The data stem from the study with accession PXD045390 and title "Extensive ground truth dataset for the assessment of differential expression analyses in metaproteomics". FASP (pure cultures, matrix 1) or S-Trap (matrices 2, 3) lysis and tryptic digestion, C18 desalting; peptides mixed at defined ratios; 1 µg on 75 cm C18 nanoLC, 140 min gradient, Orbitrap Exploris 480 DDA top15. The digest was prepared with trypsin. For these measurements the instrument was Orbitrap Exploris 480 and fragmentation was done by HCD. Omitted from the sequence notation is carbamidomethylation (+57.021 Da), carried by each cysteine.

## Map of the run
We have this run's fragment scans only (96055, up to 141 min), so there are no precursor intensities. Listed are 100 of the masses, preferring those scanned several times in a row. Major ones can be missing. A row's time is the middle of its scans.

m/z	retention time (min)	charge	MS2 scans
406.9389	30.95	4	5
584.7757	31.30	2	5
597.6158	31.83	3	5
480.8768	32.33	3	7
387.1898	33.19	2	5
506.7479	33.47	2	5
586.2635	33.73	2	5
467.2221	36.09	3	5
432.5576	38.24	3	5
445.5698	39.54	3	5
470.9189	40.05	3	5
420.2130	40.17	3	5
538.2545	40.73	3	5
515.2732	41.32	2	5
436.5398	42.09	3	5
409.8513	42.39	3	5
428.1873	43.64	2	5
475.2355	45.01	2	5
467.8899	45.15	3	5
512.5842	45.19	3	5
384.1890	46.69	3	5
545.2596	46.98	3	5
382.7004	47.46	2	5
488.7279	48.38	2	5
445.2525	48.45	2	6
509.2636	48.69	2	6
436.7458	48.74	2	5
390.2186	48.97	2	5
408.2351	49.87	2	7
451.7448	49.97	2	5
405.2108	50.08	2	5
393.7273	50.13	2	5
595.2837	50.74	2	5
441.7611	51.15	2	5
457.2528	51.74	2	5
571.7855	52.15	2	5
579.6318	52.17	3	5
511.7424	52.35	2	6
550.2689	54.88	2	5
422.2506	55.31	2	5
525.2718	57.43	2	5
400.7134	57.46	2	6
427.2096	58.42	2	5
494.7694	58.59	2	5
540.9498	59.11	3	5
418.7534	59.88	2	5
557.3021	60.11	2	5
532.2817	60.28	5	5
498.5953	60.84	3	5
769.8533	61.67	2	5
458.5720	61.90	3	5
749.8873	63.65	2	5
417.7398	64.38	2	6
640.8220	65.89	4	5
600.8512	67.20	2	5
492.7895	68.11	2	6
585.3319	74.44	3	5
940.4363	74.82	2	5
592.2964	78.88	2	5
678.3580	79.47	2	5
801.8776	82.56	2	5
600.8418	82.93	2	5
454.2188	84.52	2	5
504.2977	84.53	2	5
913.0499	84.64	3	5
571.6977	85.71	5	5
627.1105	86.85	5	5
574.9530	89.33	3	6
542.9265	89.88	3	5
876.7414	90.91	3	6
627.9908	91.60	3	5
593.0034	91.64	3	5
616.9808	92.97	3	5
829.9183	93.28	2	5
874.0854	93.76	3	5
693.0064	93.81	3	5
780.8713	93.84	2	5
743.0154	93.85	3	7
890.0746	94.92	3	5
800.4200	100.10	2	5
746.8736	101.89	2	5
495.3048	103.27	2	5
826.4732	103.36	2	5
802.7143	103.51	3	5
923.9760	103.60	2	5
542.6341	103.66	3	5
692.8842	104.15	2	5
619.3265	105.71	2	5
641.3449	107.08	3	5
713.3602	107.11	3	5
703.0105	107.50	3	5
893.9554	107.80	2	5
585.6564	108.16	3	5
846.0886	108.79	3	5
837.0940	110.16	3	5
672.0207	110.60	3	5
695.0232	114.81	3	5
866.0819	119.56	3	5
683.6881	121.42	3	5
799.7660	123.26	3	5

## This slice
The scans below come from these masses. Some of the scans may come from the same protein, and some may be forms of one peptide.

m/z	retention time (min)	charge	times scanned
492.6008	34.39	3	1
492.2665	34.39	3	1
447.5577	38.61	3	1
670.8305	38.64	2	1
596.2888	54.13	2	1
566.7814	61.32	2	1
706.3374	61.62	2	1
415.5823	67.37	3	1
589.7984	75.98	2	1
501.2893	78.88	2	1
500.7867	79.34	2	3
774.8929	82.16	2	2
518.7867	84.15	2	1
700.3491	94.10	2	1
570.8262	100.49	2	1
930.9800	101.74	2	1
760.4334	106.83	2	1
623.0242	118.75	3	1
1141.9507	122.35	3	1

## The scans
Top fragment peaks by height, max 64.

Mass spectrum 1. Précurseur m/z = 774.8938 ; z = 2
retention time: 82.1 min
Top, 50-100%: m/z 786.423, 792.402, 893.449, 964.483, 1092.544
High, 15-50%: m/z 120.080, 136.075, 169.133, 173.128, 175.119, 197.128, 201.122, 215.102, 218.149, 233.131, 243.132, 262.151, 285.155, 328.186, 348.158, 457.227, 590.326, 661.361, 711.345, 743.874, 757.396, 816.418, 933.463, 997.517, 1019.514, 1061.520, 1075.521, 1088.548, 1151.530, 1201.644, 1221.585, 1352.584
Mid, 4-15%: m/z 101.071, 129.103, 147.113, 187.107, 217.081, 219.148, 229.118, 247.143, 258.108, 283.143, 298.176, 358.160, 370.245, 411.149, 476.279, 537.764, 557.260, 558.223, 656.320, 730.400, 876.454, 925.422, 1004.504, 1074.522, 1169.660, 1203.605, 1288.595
Assignment: VDIEQATMANTLSR
ID confidence: strong, 90%
What each peak is:
101.071,Q immonium
173.128,int LS-28
175.119,y1
187.107,a2
201.122,int LS
215.102,b2
229.118,int DI
243.132,int IE
258.108,int EQ
262.151,y2
328.186,b3
358.160,int DIE
457.227,b4
476.279,y4
590.326,y5
656.320,b6
661.361,y6
792.402,y7
893.449,y8
964.483,y9
1075.521,y10-17
1092.544,y10
1221.585,y11

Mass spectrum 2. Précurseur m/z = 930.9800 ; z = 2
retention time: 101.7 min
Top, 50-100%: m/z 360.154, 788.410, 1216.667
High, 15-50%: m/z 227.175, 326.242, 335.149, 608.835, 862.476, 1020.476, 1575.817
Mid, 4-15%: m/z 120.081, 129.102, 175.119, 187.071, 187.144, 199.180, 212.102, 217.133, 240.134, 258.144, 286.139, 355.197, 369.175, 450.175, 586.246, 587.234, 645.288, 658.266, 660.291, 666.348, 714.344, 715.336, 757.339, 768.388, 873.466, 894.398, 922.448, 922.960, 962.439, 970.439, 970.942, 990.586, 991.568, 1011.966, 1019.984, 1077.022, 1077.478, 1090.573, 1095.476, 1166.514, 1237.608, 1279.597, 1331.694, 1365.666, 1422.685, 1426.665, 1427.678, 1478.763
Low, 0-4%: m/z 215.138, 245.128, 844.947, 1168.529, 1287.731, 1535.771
Assignment: no reliable match
Some peaks fit a peptide that may have been co-isolated: EGVTMNTGTADFGGQTIVGDNNLFLANSHVAHDCR (4+), giving y1 175.119, b2 187.071, b3 286.139, y2 335.149, y3 450.175, y4 587.234, y6 757.339, y7 894.398, y9 1095.476, y10 1166.514, y11 1279.597, y12 1426.665

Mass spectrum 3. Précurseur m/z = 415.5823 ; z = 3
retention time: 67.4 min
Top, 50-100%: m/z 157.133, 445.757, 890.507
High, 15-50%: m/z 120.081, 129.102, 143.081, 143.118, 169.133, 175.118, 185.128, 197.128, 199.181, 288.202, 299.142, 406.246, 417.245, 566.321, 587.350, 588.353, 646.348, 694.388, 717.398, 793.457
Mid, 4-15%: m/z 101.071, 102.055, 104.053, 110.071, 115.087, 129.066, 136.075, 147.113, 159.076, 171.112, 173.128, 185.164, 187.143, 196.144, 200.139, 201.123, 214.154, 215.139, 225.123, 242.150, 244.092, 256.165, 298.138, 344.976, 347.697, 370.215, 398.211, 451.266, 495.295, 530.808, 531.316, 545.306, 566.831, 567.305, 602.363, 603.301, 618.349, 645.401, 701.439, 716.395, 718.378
Assignment: LAAVPVKDYIR
ID confidence: very strong, 99%
What each peak is:
115.087,int AA-28
136.075,Y immonium
143.081,int AA
143.118,int AV-28
157.133,a2
169.133,int VP-28
171.112,int AV
175.118,y1
185.128,b2
197.128,int VP
242.150,int AAV
256.165,b3
288.202,y2
347.697,y5^2+
445.757,y7^2+
451.266,y3
495.295,y8^2+
530.808,y9^2+
694.388,y5
716.395,int PVKDYI
793.457,y6
890.507,y7

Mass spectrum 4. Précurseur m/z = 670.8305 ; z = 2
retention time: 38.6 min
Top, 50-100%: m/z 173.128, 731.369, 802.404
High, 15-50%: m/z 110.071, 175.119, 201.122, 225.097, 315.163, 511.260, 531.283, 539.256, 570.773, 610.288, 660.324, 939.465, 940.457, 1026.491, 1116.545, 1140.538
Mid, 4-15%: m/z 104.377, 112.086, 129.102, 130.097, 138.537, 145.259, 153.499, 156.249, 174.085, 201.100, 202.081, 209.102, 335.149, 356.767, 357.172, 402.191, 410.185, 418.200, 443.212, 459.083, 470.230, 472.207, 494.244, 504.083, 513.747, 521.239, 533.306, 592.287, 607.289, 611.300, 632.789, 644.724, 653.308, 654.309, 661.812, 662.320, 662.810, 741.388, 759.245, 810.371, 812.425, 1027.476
Assignment: SINSHAAELNER
ID confidence: very strong, 99%
What each peak is:
110.071,H immonium
112.086,R-17 immonium
173.128,a2
174.085,int NS-28
175.119,y1
201.122,b2
202.081,int NS
209.102,int HA
225.097,int SH
315.163,b3
357.172,int ELN
402.191,b4
418.200,y3
470.230,y8^2+
511.260,a5
513.747,y9^2+
521.239,b5-18
531.283,y4
539.256,b5
570.773,y10^2+
592.287,b6-18
610.288,b6
660.324,y5
661.812,precursor-18^2+
662.320,precursor-17^2+
731.369,y6
802.404,y7
810.371,b8
939.465,y8
1026.491,y9
1140.538,y10

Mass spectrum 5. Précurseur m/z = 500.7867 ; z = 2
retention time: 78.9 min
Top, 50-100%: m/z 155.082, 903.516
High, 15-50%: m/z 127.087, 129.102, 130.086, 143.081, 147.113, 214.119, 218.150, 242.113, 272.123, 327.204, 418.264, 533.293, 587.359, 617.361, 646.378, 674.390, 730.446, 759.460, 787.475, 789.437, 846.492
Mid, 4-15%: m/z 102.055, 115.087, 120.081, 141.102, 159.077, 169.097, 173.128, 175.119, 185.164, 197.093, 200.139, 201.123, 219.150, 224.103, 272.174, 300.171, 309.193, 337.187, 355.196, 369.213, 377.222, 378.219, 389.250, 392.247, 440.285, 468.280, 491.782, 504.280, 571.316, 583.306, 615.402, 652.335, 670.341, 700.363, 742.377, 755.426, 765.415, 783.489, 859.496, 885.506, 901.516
Assignment: PGSLLDSIAK
ID confidence: strong, 90%
What each peak is:
127.087,a2
129.102,y1-18
130.086,y1-17
147.113,y1
155.082,b2
200.139,y2-18
201.123,y2-17
214.119,a3
218.150,y2
224.103,b3-18
242.113,b3
337.187,b4-18
355.196,b4
418.264,y4
440.285,a5
468.280,b5
491.782,precursor-18^2+
533.293,y5
583.306,b6
646.378,y6
652.335,b7-18
670.341,b7
759.460,y7
765.415,b8-18
846.492,y8
885.506,y9-18
903.516,y9
Probably mixed in: VNLSPIMVK (2+), giving b3 327.204, y3 377.222, y5 587.359, y6 674.390, y7 787.475, y8 901.516

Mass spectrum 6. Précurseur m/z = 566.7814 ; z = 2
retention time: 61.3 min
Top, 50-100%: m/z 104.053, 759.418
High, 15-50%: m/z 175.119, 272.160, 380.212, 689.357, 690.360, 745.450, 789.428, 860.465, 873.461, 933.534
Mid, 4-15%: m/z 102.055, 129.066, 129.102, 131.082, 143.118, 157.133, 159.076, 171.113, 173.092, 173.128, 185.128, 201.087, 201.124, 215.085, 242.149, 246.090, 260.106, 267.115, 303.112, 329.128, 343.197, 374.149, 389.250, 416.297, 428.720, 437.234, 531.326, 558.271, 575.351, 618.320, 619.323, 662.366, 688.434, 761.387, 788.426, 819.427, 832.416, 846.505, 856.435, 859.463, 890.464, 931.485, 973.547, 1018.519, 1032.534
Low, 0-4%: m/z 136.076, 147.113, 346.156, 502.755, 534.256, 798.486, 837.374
Assignment: unassigned

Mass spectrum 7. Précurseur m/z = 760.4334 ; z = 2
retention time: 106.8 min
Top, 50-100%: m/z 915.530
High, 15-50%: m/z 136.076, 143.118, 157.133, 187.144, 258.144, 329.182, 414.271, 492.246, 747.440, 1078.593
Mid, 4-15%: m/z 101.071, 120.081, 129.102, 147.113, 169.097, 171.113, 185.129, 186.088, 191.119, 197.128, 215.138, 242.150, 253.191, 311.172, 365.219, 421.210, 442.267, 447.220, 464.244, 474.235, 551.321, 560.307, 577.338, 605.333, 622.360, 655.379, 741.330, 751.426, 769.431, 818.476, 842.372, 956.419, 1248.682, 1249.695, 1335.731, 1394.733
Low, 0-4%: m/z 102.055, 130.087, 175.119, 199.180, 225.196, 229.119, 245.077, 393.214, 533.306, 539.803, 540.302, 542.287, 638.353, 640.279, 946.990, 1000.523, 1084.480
Assignment: AISGLYPAPVSVAFK
ID confidence: very strong, 99%
What each peak is:
120.081,F immonium
129.102,y1-18
130.087,y1-17
136.076,Y immonium
143.118,int GL-28
147.113,y1
157.133,a2
169.097,int PA
171.113,int GL
185.129,b2
197.128,int PV
258.144,int ISG
311.172,b4-18
329.182,b4
365.219,y3
414.271,a5
421.210,int SGLY
442.267,b5
533.306,y5-18
539.803,y10^2+
540.302,y10^2+ isotope
551.321,y5
577.338,a6
605.333,b6
747.440,y7
751.426,precursor-18^2+
818.476,y8
915.530,y9
1078.593,y10
1335.731,y13

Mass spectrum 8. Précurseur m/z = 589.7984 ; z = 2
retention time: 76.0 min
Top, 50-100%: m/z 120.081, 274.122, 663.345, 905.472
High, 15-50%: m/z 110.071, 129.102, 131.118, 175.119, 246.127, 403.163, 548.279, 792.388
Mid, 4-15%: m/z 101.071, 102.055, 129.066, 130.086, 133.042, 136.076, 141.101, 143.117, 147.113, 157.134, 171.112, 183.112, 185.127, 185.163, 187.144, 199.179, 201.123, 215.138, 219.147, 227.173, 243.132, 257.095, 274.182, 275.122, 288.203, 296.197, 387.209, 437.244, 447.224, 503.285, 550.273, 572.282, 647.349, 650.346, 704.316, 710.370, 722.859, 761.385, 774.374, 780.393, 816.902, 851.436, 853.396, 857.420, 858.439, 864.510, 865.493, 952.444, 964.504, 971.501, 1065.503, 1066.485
Assignment: LCLEPEYVR
ID confidence: very strong, 99%
What each peak is:
102.055,E immonium
133.042,C(cam) immonium
136.076,Y immonium
175.119,y1
215.138,int LE-28
243.132,int LE
246.127,a2
274.122,b2
387.209,b3
403.163,int CLE
548.279,y4-18
663.345,y5
774.374,y6-18
792.388,y6
905.472,y7
1065.503,y8

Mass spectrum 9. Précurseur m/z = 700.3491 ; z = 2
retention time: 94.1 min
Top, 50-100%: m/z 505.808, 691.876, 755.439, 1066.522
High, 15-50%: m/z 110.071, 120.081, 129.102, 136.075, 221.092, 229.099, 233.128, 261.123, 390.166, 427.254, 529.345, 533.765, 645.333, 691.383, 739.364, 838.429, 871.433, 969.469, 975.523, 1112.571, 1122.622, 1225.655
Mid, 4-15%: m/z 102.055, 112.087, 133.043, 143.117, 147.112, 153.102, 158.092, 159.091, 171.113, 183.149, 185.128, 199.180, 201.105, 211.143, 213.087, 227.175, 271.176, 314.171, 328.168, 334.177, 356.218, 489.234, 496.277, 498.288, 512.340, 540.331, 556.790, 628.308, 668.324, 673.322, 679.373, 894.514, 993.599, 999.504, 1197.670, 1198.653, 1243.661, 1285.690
Assignment: YGLPMVAGDYSVK
ID confidence: very strong, 99%
What each peak is:
129.102,y1-18
136.075,Y immonium
147.112,y1
221.092,b2
328.168,int PMV
334.177,b3
496.277,y4
533.765,y10^2+
668.324,y6
739.364,y7
838.429,y8
969.469,y9
1066.522,y10

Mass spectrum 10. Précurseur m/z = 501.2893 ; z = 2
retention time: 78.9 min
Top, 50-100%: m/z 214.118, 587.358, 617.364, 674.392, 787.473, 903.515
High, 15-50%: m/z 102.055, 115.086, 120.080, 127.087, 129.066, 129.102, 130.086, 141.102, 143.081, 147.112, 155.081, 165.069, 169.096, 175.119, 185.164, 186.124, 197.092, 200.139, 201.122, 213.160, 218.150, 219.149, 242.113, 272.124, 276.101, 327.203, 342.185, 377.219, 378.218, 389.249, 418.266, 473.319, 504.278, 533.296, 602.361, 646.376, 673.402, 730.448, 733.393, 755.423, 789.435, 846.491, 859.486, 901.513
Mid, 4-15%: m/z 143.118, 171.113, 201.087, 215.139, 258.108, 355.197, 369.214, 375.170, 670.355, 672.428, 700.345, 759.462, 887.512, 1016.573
Assignment: PGSLLDSIAK isolated at M+1
ID confidence: strong, 90%
What each peak is:
127.087,a2
129.102,y1-18
130.086,y1-17
147.112,y1
155.081,b2
200.139,y2-18
201.122,y2-17
214.118,a3
218.150,y2
242.113,b3
327.203,a4
355.197,b4
418.266,y4
533.296,y5
646.376,y6
759.462,y7
846.491,y8
903.515,y9

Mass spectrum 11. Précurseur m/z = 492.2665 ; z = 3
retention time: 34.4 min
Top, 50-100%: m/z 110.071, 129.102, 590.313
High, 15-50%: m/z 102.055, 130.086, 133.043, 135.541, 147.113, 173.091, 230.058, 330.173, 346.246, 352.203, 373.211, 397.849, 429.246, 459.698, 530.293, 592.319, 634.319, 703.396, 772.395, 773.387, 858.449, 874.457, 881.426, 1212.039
Assignment: KGSGVTAGNLDEAKK
ID confidence: very strong, 99%
What each peak is:
102.055,E immonium
129.102,y1-18
130.086,y1-17
147.113,y1
330.173,b4
346.246,y3
352.203,y6^2+
429.246,b5
530.293,b6
590.313,y5
703.396,y6
772.395,b9
874.457,y8

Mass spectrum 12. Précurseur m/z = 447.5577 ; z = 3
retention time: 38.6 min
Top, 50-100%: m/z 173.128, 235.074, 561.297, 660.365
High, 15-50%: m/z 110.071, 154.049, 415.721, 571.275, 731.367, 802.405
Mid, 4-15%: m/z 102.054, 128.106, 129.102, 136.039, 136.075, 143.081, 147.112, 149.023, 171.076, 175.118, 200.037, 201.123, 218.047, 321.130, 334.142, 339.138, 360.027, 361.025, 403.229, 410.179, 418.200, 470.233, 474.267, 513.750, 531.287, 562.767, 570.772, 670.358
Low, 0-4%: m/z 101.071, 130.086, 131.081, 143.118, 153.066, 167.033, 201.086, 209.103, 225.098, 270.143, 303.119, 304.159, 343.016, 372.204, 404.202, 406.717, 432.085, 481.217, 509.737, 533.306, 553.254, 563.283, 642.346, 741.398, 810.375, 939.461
The same neutral mass as scan 4, at another charge and at about the same time. The peaks in common include scan 4's y3, y4, y6, y7, y8, y8^2+, y9^2+ and y10^2+.
Assignment: SINSHAAELNER
ID confidence: very strong, 99%
What each peak is:
102.054,E immonium
110.071,H immonium
173.128,a2
175.118,y1
201.123,b2
304.159,y2
321.130,int NSH-18
339.138,int NSH
410.179,int NSHA
418.200,y3
470.233,y8^2+
513.750,y9^2+
531.287,y4
570.772,y10^2+
571.275,y10^2+ isotope
731.367,y6
802.405,y7
810.375,b8
939.461,y8
Probably mixed in: SM[+15.9949]VSAVER (2+), giving b2 235.074, b3 334.142, y3 403.229, y4 474.267, y5 561.297, y6 660.365

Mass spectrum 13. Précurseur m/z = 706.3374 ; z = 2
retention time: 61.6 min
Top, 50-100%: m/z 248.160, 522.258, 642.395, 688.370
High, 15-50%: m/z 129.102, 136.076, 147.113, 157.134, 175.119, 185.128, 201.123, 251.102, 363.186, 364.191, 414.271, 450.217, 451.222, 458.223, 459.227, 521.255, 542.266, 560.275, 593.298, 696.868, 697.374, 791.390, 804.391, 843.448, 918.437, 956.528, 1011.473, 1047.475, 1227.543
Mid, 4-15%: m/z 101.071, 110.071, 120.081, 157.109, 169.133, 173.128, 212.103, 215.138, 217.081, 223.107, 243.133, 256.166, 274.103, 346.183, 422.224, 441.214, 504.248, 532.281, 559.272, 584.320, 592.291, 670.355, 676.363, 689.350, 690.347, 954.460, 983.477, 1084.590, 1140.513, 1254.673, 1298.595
Assignment: LASEGYDADITTR
ID confidence: very strong, 99%
What each peak is:
136.076,Y immonium
157.109,y1-18
157.134,a2
175.119,y1
185.128,b2
458.223,b5
676.363,y6
791.390,y7
954.460,y8
1011.473,y9
1140.513,y10
1227.543,y11
1298.595,y12
Probably mixed in: YSIENGGM[+15.9949]EPGLK (2+), giving y1 147.113, b2 251.102, y4 414.271, y6 690.347, y8 804.391, y9 918.437, y10 1047.475

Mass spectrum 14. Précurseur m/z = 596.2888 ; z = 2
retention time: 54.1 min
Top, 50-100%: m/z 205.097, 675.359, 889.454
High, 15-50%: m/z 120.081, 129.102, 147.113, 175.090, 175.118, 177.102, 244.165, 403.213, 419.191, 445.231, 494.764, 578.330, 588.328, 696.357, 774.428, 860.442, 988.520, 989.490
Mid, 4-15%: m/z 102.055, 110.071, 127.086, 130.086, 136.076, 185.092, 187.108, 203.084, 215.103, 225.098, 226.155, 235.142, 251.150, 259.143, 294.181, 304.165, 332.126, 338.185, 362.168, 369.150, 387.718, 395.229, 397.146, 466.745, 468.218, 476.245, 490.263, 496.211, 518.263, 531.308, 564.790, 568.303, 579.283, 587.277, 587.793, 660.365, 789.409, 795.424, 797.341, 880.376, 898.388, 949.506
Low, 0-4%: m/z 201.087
Assignment: AMEAEAIETAR
ID confidence: strong, 90%
What each peak is:
102.055,E immonium
175.090,a2
175.118,y1
203.084,b2
332.126,b3
476.245,y4
587.277,precursor-18^2+
660.365,y6
789.409,y7
860.442,y8
989.490,y9
Probably mixed in: GFVDVSGKPMR (2+), giving b2 205.097, b3 304.165, y3 403.213, b4 419.191, b5 518.263, y4 531.308, y5 588.328, y6 675.359, y7 774.428, y8 889.454, y9 988.520

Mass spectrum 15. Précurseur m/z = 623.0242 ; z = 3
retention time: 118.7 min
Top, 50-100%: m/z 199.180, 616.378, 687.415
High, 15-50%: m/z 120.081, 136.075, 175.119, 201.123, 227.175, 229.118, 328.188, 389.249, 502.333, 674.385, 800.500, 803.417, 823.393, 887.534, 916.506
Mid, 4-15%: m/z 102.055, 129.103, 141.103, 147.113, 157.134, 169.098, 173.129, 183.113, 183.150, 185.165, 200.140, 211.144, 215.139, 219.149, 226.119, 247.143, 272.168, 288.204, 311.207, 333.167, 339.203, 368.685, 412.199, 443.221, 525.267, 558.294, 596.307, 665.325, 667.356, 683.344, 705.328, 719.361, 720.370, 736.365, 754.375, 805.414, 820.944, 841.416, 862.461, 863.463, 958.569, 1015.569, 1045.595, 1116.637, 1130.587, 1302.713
Assignment: LLPAGLGEASASLANLTIR
ID confidence: very strong, 99%
What each peak is:
102.055,E immonium
141.103,int PA-28
169.098,int PA
173.129,int SL-28
175.119,y1
183.113,int SL-18
183.150,int LP-28
199.180,a2
201.123,int SL
211.144,int LP
215.139,int LT
226.119,int PAG
227.175,b2
288.204,y2
339.203,int LPAG
389.249,y3
502.333,y4
525.267,int PAGLGE
616.378,y5
687.415,y6
800.500,y7
820.944,y17^2+
887.534,y8
958.569,y9
1045.595,y10
1116.637,y11
1302.713,y13

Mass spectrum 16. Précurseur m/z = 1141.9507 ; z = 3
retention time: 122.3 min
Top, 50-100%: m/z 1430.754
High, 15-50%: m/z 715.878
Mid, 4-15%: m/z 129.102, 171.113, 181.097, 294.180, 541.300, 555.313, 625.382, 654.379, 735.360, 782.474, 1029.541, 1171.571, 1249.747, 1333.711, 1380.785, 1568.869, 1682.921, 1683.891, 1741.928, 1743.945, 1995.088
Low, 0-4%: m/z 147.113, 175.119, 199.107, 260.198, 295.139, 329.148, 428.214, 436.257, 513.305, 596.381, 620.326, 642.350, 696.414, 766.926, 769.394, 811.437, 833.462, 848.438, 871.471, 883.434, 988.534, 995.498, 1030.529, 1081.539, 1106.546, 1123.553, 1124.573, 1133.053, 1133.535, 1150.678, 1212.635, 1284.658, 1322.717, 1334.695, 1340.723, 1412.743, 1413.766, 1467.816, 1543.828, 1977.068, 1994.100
Assignment: VAAGELIKPGTLVMSTNPTLPPLQFIDSTGDLK
ID confidence: very strong, 99%
What each peak is:
129.102,y1-18
147.113,y1
171.113,b2
181.097,int PT-18
199.107,int PT
260.198,y2
329.148,int AAGE
428.214,b5
436.257,int PPLQ
513.305,a6
541.300,b6
620.326,y6
625.382,b13^2+
654.379,b7
715.878,y13^2+
735.360,y7
782.474,b8
833.462,b17-17^2+
848.438,y8
871.471,y16^2+
988.534,b20-18^2+
995.498,y9
1106.546,y10-17
1123.553,y10
1150.678,b12
1249.747,b13
1333.711,y12
1380.785,b14
1412.743,y13-18
1430.754,y13
1467.816,b15
1543.828,y14
1568.869,b16
1682.921,b17
1741.928,y16
1977.068,b20-17
1994.100,b20
1995.088,b20 isotope

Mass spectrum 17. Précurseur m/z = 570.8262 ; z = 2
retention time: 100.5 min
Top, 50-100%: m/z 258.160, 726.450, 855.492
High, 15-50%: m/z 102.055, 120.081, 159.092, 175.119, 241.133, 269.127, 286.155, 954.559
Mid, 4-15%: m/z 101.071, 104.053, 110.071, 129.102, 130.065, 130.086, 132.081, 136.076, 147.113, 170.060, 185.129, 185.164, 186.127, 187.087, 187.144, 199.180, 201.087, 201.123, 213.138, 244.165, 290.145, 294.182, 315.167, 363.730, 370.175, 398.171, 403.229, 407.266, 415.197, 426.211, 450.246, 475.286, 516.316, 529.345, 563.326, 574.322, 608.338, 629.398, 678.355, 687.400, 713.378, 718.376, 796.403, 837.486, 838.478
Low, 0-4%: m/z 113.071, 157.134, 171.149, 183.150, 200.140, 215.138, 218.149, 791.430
Assignment: WVEPLLIDR
ID confidence: very strong, 99%
What each peak is:
102.055,E immonium
159.092,W immonium
175.119,y1
258.160,a2
286.155,b2
290.145,y2
363.730,y6^2+
403.229,y3
415.197,b3
516.316,y4
629.398,y5
726.450,y6
837.486,y7-18
855.492,y7
954.559,y8
Probably mixed in: IALQGTEAEGMSNLFK (3+), giving y1 147.113, b2 185.129, y2 294.182, y3 407.266, y5 608.338, b7 713.378, y7 796.403

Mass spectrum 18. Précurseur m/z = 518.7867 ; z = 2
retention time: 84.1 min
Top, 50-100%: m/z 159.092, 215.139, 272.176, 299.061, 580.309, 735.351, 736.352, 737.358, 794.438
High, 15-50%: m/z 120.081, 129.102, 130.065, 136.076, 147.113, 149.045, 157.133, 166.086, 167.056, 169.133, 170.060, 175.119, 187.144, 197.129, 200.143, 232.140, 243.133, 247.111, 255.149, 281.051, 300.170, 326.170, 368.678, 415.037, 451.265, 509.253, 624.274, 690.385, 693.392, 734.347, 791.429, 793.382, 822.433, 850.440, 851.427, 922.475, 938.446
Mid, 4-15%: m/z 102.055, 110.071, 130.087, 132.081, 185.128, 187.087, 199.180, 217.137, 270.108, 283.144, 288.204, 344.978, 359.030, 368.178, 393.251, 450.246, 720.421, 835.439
Assignment: ELTLEYIR
ID confidence: very strong, 99%
What each peak is:
102.055,a1
136.076,Y immonium
175.119,y1
215.139,a2
243.133,b2
288.204,y2
326.170,b3-18
451.265,y3
580.309,y4
693.392,y5
794.438,y6

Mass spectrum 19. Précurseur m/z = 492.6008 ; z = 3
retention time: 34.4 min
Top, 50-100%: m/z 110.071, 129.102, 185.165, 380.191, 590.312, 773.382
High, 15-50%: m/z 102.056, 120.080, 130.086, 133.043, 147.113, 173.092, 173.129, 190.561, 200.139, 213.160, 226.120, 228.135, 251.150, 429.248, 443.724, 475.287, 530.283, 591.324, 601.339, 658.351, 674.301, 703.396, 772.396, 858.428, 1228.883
Assignment: KGSGVTAGNLDEAKK isolated at M+1
ID confidence: very strong, 98%
What each peak is:
102.056,E immonium
129.102,y1-18
130.086,y1-17
147.113,y1
429.248,b5
475.287,y4
590.312,y5
601.339,b7
658.351,b8
703.396,y6
772.396,b9

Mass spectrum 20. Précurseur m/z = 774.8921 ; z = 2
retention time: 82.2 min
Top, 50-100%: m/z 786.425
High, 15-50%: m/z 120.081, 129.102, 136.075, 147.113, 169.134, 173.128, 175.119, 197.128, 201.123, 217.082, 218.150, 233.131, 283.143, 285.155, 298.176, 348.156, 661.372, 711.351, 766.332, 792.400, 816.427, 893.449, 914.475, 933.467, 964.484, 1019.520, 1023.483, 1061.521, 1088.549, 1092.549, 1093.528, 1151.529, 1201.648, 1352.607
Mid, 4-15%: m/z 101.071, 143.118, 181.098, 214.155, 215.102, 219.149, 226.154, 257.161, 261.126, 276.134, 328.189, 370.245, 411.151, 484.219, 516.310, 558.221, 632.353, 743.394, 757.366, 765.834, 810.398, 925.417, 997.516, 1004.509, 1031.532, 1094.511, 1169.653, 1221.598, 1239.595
The same precursor as scan 1 and at about the same time. The peaks in common include that scan's b3, y1, y6, y7, y8, y9, y10 and y11.
Assignment: VDIEQATMANTLSR
ID confidence: very strong, 99%
What each peak is:
101.071,Q immonium
175.119,y1
215.102,b2
328.189,b3
661.372,y6
757.366,b7
792.400,y7
893.449,y8
964.484,y9
1092.549,y10
1221.598,y11

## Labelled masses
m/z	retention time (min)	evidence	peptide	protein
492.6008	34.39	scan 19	KGSGVTAGNLDEAKK isolated at M+1	Solute-binding component of ABC transporter (Q1MDL6)
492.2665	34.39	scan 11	KGSGVTAGNLDEAKK	Solute-binding component of ABC transporter (Q1MDL6)
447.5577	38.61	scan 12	SINSHAAELNER	KAP NTPase domain-containing protein (Q1M890)
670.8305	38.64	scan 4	SINSHAAELNER	KAP NTPase domain-containing protein (Q1M890)
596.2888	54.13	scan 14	AMEAEAIETAR	MarR family transcriptional regulator protein (Q1MN04)
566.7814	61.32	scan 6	unlabelled	-
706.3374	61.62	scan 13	LASEGYDADITTR	KAP NTPase domain-containing protein (Q1M890)
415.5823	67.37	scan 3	LAAVPVKDYIR	KAP NTPase domain-containing protein (Q1M890)
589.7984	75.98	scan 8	LCLEPEYVR	Solute-binding component of ABC transporter (Q1MAS0)
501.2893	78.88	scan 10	PGSLLDSIAK isolated at M+1	Aldo-keto reductase (Q1MM35)
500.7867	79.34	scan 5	PGSLLDSIAK	Aldo-keto reductase (Q1MM35)
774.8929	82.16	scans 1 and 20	VDIEQATMANTLSR	MarR family transcriptional regulator protein (Q1MN04)
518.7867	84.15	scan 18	ELTLEYIR	MarR family transcriptional regulator protein (Q1MN04)
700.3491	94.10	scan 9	YGLPMVAGDYSVK	Solute-binding component of ABC transporter (Q1MAS0)
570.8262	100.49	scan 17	WVEPLLIDR	Solute-binding component of ABC transporter (Q1MDL6)
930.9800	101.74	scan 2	unlabelled	-
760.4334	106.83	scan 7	AISGLYPAPVSVAFK	Solute-binding component of ABC transporter (Q1MAS0)
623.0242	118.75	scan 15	LLPAGLGEASASLANLTIR	KAP NTPase domain-containing protein (Q1M890)
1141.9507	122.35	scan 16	VAAGELIKPGTLVMSTNPTLPPLQFIDSTGDLK	Solute-binding component of ABC transporter (Q1MAS0)

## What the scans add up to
- Scans 1, 14, 18 and 20: 3 peptides of MarR family transcriptional regulator protein (RL0159, Q1MN04, Rhizobium johnstonii). These scans cover residues 54-67, 96-106 and 122-129 of its 138 residues.
- Scans 3, 4, 12, 13 and 15: 4 peptides of KAP NTPase domain-containing protein (pRL100038, Q1M890, Rhizobium johnstonii). These scans cover residues 113-131, 340-351 and 475-498 of its 574 residues.
- Scans 7, 8, 9 and 16: 4 peptides of Solute-binding component of ABC transporter (RL4482, Q1MAS0, Rhizobium johnstonii). These scans cover residues 32-64, 78-86, 220-234 and 262-274 of its 278 residues.
- Scans 11, 17 and 19: 2 peptides of Solute-binding component of ABC transporter (RL3473, Q1MDL6, Rhizobium johnstonii). These scans cover residues 98-106 and 113-127 of its 240 residues.